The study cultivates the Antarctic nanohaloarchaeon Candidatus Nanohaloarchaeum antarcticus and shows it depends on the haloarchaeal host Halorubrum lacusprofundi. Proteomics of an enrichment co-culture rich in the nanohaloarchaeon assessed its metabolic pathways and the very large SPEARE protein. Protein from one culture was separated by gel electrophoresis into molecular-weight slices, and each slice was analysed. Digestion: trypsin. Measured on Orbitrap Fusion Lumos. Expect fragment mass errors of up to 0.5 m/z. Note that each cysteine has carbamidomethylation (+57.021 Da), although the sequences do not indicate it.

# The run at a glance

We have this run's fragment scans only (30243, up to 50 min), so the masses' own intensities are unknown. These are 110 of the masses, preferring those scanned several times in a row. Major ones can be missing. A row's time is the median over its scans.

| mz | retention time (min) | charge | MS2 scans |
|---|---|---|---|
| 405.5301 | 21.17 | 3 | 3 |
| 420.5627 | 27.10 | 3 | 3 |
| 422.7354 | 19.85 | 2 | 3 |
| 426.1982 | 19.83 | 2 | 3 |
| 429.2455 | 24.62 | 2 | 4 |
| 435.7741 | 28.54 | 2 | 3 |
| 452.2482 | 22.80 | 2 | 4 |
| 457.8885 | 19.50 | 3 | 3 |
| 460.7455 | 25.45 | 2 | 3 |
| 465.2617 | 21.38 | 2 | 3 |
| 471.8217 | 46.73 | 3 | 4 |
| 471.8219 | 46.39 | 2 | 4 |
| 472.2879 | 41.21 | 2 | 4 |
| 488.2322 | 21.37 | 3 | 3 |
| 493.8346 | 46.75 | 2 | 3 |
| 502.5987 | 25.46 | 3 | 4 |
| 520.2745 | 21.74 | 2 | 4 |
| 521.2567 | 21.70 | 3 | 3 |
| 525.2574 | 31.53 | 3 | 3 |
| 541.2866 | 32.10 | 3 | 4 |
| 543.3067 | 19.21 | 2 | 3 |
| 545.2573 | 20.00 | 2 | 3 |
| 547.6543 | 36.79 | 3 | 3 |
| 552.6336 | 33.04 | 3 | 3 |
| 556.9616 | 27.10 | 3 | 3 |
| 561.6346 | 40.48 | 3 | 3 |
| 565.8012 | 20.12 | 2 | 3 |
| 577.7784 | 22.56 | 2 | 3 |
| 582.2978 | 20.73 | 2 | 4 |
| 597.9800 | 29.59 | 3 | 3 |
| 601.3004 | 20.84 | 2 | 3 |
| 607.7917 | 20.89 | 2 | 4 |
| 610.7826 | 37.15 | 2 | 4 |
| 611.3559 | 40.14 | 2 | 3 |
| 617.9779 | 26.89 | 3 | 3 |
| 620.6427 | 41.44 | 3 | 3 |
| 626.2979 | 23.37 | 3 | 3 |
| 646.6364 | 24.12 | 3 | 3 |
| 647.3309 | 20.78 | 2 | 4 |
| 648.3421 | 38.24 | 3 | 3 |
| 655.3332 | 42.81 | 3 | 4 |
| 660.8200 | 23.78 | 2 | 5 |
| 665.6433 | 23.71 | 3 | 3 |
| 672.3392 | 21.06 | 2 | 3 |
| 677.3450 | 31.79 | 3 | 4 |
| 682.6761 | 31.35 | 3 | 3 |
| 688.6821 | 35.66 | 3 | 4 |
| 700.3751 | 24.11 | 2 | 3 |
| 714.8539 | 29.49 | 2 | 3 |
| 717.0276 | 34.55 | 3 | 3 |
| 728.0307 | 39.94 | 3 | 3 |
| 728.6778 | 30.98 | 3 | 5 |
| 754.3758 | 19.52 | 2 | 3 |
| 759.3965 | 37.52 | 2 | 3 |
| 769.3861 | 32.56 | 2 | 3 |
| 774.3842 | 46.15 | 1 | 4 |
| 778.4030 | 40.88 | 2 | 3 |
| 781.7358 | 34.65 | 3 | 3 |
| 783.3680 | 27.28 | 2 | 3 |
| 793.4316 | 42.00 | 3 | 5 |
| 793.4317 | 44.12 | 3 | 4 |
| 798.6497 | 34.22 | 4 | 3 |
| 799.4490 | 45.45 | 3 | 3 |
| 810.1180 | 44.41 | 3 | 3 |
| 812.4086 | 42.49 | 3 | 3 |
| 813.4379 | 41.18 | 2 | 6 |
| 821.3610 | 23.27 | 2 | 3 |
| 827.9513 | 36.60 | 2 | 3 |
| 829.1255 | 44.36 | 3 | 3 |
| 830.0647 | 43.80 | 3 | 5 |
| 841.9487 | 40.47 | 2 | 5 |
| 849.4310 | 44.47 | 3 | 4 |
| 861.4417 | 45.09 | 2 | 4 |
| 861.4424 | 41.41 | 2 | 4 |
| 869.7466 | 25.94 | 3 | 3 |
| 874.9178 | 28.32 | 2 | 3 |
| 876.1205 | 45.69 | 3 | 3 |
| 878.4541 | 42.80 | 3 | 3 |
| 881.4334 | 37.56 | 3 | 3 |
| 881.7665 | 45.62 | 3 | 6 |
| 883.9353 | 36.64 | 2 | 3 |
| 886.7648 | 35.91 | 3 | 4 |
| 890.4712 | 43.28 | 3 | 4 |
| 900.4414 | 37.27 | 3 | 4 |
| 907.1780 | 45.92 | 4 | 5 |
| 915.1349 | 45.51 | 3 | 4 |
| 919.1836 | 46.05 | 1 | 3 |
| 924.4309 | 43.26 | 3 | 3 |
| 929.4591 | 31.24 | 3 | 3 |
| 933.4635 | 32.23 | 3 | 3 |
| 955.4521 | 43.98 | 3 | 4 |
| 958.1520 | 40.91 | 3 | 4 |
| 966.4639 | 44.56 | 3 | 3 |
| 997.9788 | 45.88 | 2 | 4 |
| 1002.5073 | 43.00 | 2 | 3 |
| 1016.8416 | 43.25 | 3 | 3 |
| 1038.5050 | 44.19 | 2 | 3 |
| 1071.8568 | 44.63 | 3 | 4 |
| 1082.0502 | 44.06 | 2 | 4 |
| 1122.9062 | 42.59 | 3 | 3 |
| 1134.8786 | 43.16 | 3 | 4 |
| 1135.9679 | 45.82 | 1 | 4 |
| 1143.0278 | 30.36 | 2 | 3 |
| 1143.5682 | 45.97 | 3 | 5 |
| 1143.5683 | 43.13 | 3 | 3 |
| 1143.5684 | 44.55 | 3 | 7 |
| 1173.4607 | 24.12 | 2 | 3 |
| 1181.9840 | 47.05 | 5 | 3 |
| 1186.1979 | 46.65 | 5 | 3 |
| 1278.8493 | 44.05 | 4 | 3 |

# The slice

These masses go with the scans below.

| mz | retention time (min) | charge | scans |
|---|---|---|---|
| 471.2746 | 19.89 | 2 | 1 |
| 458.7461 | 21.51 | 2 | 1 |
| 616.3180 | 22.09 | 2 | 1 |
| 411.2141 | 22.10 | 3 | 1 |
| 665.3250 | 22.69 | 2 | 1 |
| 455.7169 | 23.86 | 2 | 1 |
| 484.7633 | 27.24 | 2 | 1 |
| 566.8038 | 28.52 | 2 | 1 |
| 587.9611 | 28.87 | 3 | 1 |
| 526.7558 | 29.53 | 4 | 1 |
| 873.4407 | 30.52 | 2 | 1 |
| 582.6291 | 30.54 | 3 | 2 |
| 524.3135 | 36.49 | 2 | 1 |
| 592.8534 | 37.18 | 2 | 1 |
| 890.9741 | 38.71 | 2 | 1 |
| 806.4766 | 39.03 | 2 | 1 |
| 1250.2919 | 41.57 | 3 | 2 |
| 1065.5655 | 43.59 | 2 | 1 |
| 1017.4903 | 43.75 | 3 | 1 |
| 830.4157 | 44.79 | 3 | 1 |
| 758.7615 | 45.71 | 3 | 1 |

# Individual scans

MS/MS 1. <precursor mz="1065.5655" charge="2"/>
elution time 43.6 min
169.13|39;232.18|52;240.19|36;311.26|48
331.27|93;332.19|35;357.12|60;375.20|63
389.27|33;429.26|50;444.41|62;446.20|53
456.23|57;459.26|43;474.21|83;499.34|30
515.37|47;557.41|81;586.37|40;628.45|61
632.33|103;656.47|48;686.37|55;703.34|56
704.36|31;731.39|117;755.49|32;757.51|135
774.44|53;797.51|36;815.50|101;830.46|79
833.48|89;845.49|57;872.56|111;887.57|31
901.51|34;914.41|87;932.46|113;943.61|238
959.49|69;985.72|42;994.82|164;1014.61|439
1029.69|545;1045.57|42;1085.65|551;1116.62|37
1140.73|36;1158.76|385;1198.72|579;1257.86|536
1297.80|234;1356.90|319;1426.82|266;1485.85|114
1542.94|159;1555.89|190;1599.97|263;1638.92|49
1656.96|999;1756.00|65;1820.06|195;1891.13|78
Match: unidentified

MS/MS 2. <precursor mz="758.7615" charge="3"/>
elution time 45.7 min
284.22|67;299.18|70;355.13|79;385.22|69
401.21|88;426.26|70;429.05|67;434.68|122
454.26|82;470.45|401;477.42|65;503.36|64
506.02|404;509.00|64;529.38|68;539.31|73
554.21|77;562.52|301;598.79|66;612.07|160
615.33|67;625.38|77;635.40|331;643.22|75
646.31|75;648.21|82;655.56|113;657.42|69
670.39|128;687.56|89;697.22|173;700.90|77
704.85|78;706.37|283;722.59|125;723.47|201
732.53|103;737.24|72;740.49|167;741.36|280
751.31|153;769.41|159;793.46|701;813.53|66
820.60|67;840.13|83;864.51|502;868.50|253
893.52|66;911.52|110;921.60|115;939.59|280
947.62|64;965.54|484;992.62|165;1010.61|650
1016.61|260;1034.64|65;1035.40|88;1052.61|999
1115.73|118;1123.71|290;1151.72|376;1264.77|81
Match: APDAVTTIVAALVSTASAYALIR (99%)
Peak annotations: y10 1052.61, y7 793.46, b11 1010.61, y8 864.51, y9 965.54, b11²⁺ 506.02, b10²⁺ 470.45, y11 1151.72, y5 635.40, b12²⁺ 562.52, b12 1123.71, y6 706.37, b10 939.59, b16²⁺ or a8 741.36, b9 868.50, b13²⁺ 612.07, b8 769.41, b10-H2O 921.60, b14²⁺ 655.56, a10 or y18²⁺ 911.52, b16-H2O²⁺ 732.53, y3 401.21, b5 454.26, y12 1264.77, b4 355.13, a5 426.26, b18²⁺ 820.60, b3 284.22, y10-H2O 1034.64, y9-H2O 947.62

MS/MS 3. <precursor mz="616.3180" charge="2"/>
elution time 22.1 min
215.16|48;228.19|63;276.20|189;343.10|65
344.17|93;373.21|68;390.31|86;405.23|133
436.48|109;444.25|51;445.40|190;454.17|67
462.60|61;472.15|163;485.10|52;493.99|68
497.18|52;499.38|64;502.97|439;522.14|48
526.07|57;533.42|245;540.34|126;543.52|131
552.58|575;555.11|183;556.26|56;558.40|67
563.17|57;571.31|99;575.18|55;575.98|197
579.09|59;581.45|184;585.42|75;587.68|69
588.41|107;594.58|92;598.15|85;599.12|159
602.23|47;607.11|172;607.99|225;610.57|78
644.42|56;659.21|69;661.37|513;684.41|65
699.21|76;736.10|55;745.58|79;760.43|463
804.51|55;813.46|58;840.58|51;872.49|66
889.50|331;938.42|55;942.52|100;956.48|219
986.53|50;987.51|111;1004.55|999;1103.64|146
Match: GAVDEVQKETR (99%)
Peak annotations: y8 1004.55, y9²⁺ 552.58, y5 661.37, y6 760.43, y8²⁺ 502.97, y7 889.50, y4 533.42, b9 956.48, y7²⁺ 445.40, y2 276.20, b5 472.15, y9 1103.64, y3 405.23, y9-H2O²⁺ 543.52, y8-NH3 987.51, y7-H2O²⁺ 436.48, b6 571.31, b5-H2O 454.17, y7-NH3 872.49, b4 343.10, b3 228.19, y5-NH3 644.42, b9-H2O 938.42, a5 444.25, y8-H2O 986.53

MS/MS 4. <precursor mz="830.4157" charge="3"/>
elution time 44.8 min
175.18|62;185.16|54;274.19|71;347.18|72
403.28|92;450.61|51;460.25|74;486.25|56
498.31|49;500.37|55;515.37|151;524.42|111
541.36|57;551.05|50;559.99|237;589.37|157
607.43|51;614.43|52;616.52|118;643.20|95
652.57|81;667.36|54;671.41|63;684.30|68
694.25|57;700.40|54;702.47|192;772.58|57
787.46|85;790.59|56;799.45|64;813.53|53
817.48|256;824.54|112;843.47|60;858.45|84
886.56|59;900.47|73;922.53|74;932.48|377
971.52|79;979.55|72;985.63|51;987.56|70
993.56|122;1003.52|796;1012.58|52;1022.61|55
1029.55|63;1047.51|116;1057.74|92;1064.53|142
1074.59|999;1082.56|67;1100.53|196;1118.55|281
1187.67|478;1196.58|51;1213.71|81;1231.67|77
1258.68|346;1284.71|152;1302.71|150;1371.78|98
Match: MTNLGTAGATEALAIAADDLWEVR (99%)
Peak annotations: y9 1074.59, y8 1003.52, y10 1187.67, y7 932.48, y11 1258.68, b12 1118.55, y6 or b9 817.48, b12²⁺ 559.99, b12-H2O 1100.53, y5 702.47, y4 589.37, b14-H2O 1284.71, b14 1302.71, b13²⁺ 616.52, b11 1047.51, precursor-H2O³⁺ 824.54, b11²⁺ 524.42, y12 1371.78, y3 403.28, b13-H2O 1213.71, b13 1231.67, b4 460.25, b10-H2O 900.47, b3 347.18, y2 274.19, b7-H2O 671.41, b11-H2O 1029.55, y1 175.18, b13-H2O²⁺ 607.43

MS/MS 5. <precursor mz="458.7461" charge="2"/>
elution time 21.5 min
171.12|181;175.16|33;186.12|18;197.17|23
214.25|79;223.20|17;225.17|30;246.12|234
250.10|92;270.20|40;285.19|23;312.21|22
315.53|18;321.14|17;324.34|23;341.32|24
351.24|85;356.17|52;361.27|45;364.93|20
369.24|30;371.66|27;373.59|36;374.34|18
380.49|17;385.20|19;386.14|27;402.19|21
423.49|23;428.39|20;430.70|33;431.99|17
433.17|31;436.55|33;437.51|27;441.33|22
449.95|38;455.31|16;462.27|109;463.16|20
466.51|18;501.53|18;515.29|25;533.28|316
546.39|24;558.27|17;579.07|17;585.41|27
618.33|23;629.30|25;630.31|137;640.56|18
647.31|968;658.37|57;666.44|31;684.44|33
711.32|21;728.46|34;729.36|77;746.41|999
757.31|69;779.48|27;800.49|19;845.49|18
Match: AVVNATDAR (99%)
Peak annotations: y7 746.41, y6 647.31, y5 533.28, y2 246.12, b2 171.12, y6-NH3 630.31, y4 462.27, y7-NH3 729.36, y3 361.27, b3 270.20, y7-H2O 728.46, y1 175.16, y5-H2O 515.29, y6-H2O 629.30, y4 iso1 463.16, b5 455.31

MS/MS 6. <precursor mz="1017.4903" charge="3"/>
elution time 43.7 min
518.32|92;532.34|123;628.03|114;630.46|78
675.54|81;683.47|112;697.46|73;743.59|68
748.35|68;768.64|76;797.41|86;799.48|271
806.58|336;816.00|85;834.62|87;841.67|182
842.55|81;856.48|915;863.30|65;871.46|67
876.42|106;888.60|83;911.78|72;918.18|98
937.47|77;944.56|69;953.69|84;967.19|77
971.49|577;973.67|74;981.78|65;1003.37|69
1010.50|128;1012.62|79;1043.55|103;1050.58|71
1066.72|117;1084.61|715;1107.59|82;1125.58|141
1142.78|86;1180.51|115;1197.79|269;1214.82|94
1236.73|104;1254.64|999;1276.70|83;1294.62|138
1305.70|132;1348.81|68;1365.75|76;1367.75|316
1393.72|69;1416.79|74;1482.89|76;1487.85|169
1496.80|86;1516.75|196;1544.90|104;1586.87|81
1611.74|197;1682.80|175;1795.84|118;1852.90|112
Match: FAVNCRFDDEIEDALGILDGPAVELDR at M+1 (99%)
Peak annotations: y12 or b10 1254.64, y8 856.48, y10 1084.61, y9 971.49, b13²⁺ 806.58, y13 1367.75, y7 799.48, y11 1197.79, b13 1611.74, b14 1682.80, b9 1125.58, b8 1010.50, y4 532.34, b15 1795.84, b10²⁺ or y12²⁺ 628.03, b16 1852.90, y12-H2O 1236.73, b16-H2O²⁺ 918.18, b12 1496.80, b13-H2O²⁺ 797.41, y21-H2O²⁺ 1142.78, b9-H2O 1107.59, y13-H2O²⁺ or b11-H2O²⁺ 675.54, y15-H2O²⁺ 768.64, y24³⁺ 911.78, y25³⁺ 944.56, b6 748.35

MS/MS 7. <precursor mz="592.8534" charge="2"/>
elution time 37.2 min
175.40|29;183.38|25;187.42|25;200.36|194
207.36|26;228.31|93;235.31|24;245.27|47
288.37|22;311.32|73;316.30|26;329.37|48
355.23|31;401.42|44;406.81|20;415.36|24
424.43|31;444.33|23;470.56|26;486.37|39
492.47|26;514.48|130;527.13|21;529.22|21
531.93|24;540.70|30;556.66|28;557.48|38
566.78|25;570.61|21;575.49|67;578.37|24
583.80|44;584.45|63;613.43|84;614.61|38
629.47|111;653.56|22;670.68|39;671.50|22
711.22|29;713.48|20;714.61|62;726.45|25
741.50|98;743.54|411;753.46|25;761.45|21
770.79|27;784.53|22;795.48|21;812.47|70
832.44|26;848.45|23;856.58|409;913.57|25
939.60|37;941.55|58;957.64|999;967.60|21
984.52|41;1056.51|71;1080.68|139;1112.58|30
Match: NLTINDILIR (99%)
Peak annotations: y8 957.64, y6 743.54, y7 856.58, a2 200.36, y4 514.48, y5 629.47, b2 228.31, b3-H2O 311.32, b3 329.37, y3 401.42, y8-H2O 939.60, b4-H2O 424.43, b7 784.53, y2 288.37

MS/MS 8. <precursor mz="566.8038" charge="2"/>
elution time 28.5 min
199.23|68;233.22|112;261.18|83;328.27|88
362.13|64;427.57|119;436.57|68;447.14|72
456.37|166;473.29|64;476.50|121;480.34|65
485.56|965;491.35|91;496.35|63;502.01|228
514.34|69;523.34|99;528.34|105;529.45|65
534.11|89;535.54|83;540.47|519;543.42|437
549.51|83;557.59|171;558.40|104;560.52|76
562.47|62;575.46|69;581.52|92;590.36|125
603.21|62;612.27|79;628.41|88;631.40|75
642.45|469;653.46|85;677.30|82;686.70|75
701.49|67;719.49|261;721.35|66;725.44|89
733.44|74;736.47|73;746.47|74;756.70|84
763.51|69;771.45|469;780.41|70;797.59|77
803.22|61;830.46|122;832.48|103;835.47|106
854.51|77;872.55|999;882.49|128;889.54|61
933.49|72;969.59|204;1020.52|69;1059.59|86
Match: YPTEVSPLAR (99%)
Peak annotations: y8 872.55, y9²⁺ 485.56, y6 642.45, y7 771.45, y5 543.42, y9 969.59, y4 456.37, b5 590.36, y9-H2O²⁺ 476.50, a2 233.22, b4 491.35, b2 261.18, b6 677.30, y8-H2O 854.51, a7 746.47, b3 362.13, b4-H2O 473.29

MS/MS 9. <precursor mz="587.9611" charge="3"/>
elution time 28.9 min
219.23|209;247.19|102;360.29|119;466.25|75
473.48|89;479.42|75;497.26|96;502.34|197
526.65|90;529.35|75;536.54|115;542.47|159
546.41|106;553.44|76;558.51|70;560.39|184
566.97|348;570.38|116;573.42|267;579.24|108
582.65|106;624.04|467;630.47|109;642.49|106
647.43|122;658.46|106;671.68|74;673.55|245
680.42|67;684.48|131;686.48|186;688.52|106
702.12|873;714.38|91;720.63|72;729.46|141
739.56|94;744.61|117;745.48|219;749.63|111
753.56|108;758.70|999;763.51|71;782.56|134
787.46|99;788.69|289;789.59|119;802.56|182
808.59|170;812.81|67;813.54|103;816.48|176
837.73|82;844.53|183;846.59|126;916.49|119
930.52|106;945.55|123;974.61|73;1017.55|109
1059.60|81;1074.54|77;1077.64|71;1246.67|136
Match: M(ox)VLGVGDEEAAKLEER (99%)
Peak annotations: y14²⁺ 758.70, y13²⁺ 702.12, y11²⁺ 624.04, b6 573.42, y12²⁺ 673.55, y6 745.48, a2 219.23, y7 816.48, y11 1246.67, y8 945.55, b3 360.29, y14-H2O²⁺ 749.63, b10 1017.55, y4 546.41, b7 688.52, b2 247.19, y8²⁺ 473.48, y9 1074.54

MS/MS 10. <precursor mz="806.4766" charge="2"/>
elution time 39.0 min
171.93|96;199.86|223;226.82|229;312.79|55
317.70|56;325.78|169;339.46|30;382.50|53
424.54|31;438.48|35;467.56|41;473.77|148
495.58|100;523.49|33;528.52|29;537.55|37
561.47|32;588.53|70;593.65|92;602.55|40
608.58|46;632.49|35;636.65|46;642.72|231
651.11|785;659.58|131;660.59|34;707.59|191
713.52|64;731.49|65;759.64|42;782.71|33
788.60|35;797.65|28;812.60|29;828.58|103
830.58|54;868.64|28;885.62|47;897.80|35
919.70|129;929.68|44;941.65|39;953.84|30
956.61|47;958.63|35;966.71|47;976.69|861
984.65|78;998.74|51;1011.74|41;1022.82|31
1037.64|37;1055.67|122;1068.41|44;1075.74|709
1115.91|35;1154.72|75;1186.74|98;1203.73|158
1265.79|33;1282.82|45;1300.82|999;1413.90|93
Match: VVLPQVGIFADGVAVK (99%)
Peak annotations: y13 1300.82, y10 976.69, y13²⁺ 651.11, y11 1075.74, y14²⁺ 707.59, y12 1203.73, y7 659.58, y9 919.70, y12-NH3 1186.74, y14 1413.90, y12-H2O²⁺ 593.65, y6 588.53, b6 636.65, a6 608.58, y13-H2O 1282.82, y12²⁺ 602.55, b5 537.55, y10-H2O 958.63, y7 iso1 660.59, b9 953.84, precursor-H2O²⁺ 797.65

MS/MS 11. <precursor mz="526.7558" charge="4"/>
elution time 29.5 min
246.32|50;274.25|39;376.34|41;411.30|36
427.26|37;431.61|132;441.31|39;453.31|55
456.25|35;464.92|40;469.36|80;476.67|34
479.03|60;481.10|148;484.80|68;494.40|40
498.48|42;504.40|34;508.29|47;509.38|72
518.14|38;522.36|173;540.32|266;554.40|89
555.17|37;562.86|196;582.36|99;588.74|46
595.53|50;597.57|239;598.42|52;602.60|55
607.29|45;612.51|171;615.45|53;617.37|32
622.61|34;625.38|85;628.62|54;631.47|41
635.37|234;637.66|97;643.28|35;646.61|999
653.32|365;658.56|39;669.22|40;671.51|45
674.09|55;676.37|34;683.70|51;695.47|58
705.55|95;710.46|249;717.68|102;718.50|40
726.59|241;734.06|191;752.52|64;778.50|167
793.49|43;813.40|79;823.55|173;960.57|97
Match: HGEESLCPSFHIIGEHVR (99%)
Peak annotations: y11²⁺ 646.61, b6 653.32, y4 540.32, y6 710.46, y12²⁺ 726.59, b6-H2O 635.37, y7 823.55, y8²⁺ 481.10, y11³⁺ 431.61, y16³⁺ or y11-H2O²⁺ 637.66, y8 960.57, y9²⁺ 554.40, a6 625.38, b7 813.40, b4 453.31, y2 274.25, y3 411.30

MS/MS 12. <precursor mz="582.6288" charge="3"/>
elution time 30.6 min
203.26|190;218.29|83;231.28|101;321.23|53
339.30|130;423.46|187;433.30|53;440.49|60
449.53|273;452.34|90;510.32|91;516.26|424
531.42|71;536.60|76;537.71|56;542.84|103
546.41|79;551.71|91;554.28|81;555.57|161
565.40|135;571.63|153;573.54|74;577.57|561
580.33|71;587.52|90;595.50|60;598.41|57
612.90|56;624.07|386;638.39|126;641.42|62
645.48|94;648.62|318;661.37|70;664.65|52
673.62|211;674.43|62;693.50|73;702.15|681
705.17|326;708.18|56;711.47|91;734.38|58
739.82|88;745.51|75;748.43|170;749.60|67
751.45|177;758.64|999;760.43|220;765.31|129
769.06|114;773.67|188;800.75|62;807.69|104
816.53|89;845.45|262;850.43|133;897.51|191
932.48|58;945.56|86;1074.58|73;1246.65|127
Relative to scan 9, the neutral mass is about 16.00 Da lighter. The peaks in common include that scan's y7, y8, y9, y11, y11²⁺, y12²⁺, y13²⁺ and y14²⁺. Shifted by that mass: that scan's b2 to 231.28.
Match: MVLGVGDEEAAKLEER (99%)
Peak annotations: y14²⁺ 758.64, y13²⁺ 702.15, y11²⁺ 624.07, b13-H2O²⁺ 648.62, y12³⁺ 449.53, y12²⁺ 673.62, a2 203.26, y11 1246.65, b2 231.28, y7 816.53, y8 945.56, y4 546.41, y6 745.51, y9 1074.58, y10²⁺ 595.50, y3 433.30

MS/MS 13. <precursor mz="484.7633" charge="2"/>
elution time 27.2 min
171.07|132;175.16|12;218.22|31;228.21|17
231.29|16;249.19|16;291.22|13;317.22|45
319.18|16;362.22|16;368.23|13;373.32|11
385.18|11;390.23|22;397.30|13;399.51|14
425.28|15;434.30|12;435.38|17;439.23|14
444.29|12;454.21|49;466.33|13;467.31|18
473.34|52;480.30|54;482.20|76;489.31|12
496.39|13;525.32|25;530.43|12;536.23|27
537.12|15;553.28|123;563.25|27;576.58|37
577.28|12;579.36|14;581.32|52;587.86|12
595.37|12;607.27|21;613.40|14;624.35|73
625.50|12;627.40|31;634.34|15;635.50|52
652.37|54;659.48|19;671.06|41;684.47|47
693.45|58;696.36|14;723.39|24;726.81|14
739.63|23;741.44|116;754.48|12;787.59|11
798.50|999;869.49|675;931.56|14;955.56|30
Match: VAGGGFYVAK (99%)
Peak annotations: y8 798.50, y9 869.49, b2 171.07, y7 741.44, a7 624.35, b7 652.37, y4 480.30, y6 684.47, y3 317.22, y2 218.22, y5 627.40

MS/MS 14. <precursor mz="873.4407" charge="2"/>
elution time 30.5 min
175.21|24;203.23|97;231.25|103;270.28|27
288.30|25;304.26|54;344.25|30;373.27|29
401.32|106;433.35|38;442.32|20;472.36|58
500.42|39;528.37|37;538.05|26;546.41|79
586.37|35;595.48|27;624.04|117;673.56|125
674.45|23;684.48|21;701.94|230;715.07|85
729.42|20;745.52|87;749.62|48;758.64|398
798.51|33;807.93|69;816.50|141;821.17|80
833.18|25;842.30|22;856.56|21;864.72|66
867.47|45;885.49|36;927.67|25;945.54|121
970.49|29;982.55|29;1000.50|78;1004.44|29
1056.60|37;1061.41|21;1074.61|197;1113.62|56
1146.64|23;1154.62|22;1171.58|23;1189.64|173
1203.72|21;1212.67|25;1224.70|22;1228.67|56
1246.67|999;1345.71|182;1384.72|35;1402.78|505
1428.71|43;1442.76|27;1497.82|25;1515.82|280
Same neutral mass as scan 12, at another charge and at about the same time. Shared peaks include scan 12's y8, y9, y10²⁺, y11, y11²⁺, y12²⁺, y13²⁺ and y14²⁺.
Match: MVLGVGDEEAAKLEER (99%)
Peak annotations: y11 1246.67, y13 1402.78, y14²⁺ 758.64, y14 1515.82, y13²⁺ 701.94, y9 1074.61, y12 1345.71, y10 1189.64, y7 816.50, y12²⁺ 673.56, y8 945.54, y11²⁺ 624.04, b4 401.32, b2 231.25, a2 203.23, y6 745.52, y4 546.41, y15²⁺ 807.93, a5 472.36, y11-H2O 1228.67, y2 304.26, b5 500.42, y3 433.35, y4-H2O 528.37, y9-H2O 1056.60, y13-H2O 1384.72, y7-H2O 798.51, b3 344.25, a4 373.27, y10²⁺ 595.48, b14 1442.76, y9²⁺ 538.05, y14-H2O 1497.82, y8-H2O 927.67, y1 175.21, y5 674.45, y10-H2O 1171.58

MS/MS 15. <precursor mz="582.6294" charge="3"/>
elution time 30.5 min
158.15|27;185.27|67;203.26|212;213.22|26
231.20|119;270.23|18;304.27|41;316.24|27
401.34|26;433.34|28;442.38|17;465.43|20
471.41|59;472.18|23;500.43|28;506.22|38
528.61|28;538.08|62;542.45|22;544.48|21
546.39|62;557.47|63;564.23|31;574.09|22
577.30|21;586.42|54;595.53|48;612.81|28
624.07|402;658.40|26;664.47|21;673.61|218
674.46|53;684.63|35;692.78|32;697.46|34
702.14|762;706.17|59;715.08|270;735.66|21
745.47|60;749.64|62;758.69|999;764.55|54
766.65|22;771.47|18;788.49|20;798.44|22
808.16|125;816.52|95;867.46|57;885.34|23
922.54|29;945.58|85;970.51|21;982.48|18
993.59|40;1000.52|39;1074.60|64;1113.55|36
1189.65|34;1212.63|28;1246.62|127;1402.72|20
The same neutral mass as scan 14, at another charge and at about the same time. Recurring here: that scan's y10²⁺, y11, y11²⁺, y12²⁺, y13, y13²⁺, y14²⁺ and y15²⁺.
Match: MVLGVGDEEAAKLEER (99%)
Peak annotations: y14²⁺ 758.69, y13²⁺ 702.14, y11²⁺ 624.07, y12²⁺ 673.61, a2 203.26, y11 1246.62, y15²⁺ 808.16, b2 231.20, y7 816.52, y8 945.58, y9 1074.60, b6 557.47, y4 546.39, y9²⁺ 538.08, y6 745.47, y10²⁺ 595.53, y2 304.27, y10 1189.65, b5 500.43, y3 433.34, y1-NH3 158.15, b2-H2O 213.22, b4 401.34, y13 1402.72

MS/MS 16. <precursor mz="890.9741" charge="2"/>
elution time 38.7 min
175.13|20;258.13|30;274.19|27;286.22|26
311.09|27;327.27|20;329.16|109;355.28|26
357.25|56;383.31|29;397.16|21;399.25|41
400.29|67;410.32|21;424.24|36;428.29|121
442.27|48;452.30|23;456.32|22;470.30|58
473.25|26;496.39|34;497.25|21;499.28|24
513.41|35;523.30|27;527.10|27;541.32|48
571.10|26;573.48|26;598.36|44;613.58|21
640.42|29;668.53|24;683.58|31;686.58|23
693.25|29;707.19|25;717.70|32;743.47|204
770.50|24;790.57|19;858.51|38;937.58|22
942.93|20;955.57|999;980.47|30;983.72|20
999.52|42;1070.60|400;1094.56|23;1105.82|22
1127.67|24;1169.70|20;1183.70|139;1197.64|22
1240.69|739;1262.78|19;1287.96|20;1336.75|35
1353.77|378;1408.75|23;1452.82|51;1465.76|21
Match: AAADVLGLDPDGLVAEVR (99%)
Peak annotations: y9 955.57, y12 1240.69, y10 1070.60, y13 1353.77, y7 743.47, y11 1183.70, b5 428.29, b4 329.16, a5 400.29, y14 1452.82, b6 541.32, b7 598.36, y8 858.51, a6 513.41, y13-NH3 1336.75, a8 683.58, b6-H2O 523.30, b4-H2O 311.09, y2 274.19, y5 573.48, y6 686.58, y4-H2O 456.32, y9-H2O 937.58, b5-H2O 410.32, y1 175.13

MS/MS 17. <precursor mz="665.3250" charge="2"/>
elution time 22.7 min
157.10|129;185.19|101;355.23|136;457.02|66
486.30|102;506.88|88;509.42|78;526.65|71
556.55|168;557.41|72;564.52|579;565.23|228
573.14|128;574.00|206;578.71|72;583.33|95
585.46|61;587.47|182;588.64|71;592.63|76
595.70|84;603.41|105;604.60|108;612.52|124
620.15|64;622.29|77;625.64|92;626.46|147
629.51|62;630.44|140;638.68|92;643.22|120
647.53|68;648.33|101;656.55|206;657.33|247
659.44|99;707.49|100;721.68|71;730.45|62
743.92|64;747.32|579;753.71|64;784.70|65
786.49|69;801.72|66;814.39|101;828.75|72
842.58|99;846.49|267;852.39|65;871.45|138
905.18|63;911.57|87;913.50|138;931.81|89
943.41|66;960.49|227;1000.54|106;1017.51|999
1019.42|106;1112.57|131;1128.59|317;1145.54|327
Match: ALQGNVCTMHAK (99%)
Peak annotations: y9 1017.51, y10-H2O²⁺ 564.52, y6 747.32, y10 1145.54, y10-NH3 1128.59, y7 846.49, y8 960.49, precursor-H2O²⁺ 656.55, y5 587.47, y3 355.23, b10 1112.57, a2 157.10, y4 486.30, b2 185.19, b6 583.33, y9²⁺ 509.42, y5 iso1 588.64, y8-NH3 943.41, y6-NH3 730.45

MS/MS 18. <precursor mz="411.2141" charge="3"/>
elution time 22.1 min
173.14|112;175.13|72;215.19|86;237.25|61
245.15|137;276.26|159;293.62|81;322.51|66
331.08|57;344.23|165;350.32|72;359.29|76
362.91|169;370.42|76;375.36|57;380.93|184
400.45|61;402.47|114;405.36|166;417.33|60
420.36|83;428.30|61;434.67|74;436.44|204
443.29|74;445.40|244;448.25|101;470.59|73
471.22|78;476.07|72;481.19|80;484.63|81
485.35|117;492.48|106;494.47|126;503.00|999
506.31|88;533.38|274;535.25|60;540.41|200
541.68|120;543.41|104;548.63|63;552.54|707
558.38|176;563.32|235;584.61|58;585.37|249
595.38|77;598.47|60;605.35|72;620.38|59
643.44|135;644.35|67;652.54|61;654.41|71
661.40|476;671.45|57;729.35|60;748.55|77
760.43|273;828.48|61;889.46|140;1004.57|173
Same neutral mass as scan 3, at another charge and at about the same time. Recurring here: scan 3's y4, y5, y6, y7, y7²⁺, y8, y8²⁺ and y9²⁺.
Match: GAVDEVQKETR (99%)
Peak annotations: y8²⁺ 503.00, y9²⁺ 552.54, y5 661.40, y4 533.38, y6 760.43, y7²⁺ 445.40, y7-H2O²⁺ 436.44, y6²⁺ 380.93, y8 1004.57, y2 276.26, y7 889.46, y5-H2O 643.44, b7²⁺ 350.32, y1 175.13

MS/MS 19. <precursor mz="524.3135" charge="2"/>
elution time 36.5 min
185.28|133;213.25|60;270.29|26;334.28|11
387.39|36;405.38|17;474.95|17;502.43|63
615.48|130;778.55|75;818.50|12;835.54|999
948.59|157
Match: VLGYLDVLR (99%)
Peak annotations: y7 835.54, y8 948.59, a2 185.28, y5 615.48, y6 778.55, y4 502.43, b2 213.25, y3 387.39, a4 405.38, y7-NH3 818.50

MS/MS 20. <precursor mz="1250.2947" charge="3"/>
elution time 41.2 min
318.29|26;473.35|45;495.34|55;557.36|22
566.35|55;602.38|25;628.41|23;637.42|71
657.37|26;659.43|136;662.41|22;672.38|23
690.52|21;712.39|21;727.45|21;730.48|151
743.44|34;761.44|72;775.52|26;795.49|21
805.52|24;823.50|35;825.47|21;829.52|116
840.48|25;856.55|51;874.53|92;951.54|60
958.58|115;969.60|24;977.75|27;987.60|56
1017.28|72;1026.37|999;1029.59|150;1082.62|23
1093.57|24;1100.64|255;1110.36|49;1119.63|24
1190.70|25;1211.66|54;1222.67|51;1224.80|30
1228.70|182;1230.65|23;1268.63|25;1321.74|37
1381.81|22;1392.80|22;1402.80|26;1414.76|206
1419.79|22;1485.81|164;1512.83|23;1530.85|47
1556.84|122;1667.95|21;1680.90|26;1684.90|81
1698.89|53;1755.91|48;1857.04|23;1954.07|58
Match: VFAIGDSAIIDQGDQPAPPTAQAAWQAAEVAGENIAR (99%)
Peak annotations: y20²⁺ 1026.37, y11 1100.64, y13 1414.76, y12 1228.70, y14 1485.81, y7 730.48, y10 1029.59, y6 659.43, y15 1556.84, y8 829.52, y9 958.58, b9 874.53, y16 1684.90, b8 761.44, y19 1954.07, b10 987.60, y12-NH3 1211.66, b17 1698.89, b9-H2O 856.55, y24-H2O²⁺ 1222.67, y22²⁺ 1110.36, y17 1755.91, b15 1530.85, y4 473.35, y19²⁺ 977.75, b17-H2O 1680.90, b14 1402.80, b3 318.29, y5 602.38, b10-H2O 969.60, b12 1230.65, b15-H2O 1512.83, y11-H2O 1082.62, y18 1857.04, b7-H2O 672.38, a7 662.41, y27²⁺ 1381.81, y7-H2O 712.39, b7 690.52, y16-NH3 1667.95

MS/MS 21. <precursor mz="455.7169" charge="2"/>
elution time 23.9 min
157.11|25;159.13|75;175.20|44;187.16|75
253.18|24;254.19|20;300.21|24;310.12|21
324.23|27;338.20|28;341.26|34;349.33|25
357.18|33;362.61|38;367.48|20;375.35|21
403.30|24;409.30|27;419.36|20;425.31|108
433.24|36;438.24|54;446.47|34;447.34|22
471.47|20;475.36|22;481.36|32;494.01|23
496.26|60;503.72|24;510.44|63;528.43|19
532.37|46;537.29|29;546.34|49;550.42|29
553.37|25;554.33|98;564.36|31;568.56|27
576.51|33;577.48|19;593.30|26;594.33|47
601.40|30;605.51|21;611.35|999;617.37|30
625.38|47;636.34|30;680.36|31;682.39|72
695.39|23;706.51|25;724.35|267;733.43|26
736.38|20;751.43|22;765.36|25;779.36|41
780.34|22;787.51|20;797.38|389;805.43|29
Match: DAIGESYR (99%)
Peak annotations: y5 611.35, y6 724.35, y3 425.31, y4 554.33, a2 159.13, b2 187.16, y5-NH3 594.33, y1 175.20, b4 357.18, y4-NH3 537.29, y2 338.20, y5-H2O 593.30, y6-H2O 706.51, b3 300.21, b7 736.38

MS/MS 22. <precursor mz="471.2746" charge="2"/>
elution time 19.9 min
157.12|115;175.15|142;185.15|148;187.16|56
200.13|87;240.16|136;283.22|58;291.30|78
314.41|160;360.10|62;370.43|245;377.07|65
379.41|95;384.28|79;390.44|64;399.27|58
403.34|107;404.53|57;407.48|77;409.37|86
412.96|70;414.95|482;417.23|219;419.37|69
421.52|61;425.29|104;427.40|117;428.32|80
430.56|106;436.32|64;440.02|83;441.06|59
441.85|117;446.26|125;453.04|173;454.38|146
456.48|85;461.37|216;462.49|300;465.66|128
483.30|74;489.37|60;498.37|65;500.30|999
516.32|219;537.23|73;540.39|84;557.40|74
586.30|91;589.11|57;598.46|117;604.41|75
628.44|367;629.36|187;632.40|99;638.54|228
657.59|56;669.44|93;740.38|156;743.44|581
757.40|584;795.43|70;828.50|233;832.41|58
Match: LAEKPVER (99%)
Peak annotations: y4 500.30, y6 757.40, y7²⁺ 414.95, y5 628.44, precursor-H2O²⁺ 462.49, y7 828.50, b6 638.54, y5 iso1 629.36, y6-NH3 740.38, b2 185.15, y1 175.15, a2 or y1-H2O 157.12, y3 403.34, b4-NH3 425.29, y6²⁺ 379.41, y4-NH3 483.30

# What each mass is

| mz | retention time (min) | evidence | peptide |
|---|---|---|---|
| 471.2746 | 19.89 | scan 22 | LAEKPVER |
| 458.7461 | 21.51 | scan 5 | AVVNATDAR |
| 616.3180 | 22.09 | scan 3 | GAVDEVQKETR |
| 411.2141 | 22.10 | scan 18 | GAVDEVQKETR |
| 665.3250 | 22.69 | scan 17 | ALQGNVCTMHAK |
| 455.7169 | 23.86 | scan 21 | DAIGESYR |
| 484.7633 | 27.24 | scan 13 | VAGGGFYVAK |
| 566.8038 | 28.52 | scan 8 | YPTEVSPLAR |
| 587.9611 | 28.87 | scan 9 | M(ox)VLGVGDEEAAKLEER |
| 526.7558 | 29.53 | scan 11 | HGEESLCPSFHIIGEHVR |
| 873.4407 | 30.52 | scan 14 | MVLGVGDEEAAKLEER |
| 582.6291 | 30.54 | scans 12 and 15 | MVLGVGDEEAAKLEER |
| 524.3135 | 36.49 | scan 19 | VLGYLDVLR |
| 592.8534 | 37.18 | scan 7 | NLTINDILIR |
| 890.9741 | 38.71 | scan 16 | AAADVLGLDPDGLVAEVR |
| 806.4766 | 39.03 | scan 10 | VVLPQVGIFADGVAVK |
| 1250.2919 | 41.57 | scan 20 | VFAIGDSAIIDQGDQPAPPTAQAAWQAAEVAGENIAR |
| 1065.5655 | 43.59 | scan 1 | no label |
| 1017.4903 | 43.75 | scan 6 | FAVNCRFDDEIEDALGILDGPAVELDR at M+1 |
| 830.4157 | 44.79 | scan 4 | MTNLGTAGATEALAIAADDLWEVR |
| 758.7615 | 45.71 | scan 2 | APDAVTTIVAALVSTASAYALIR |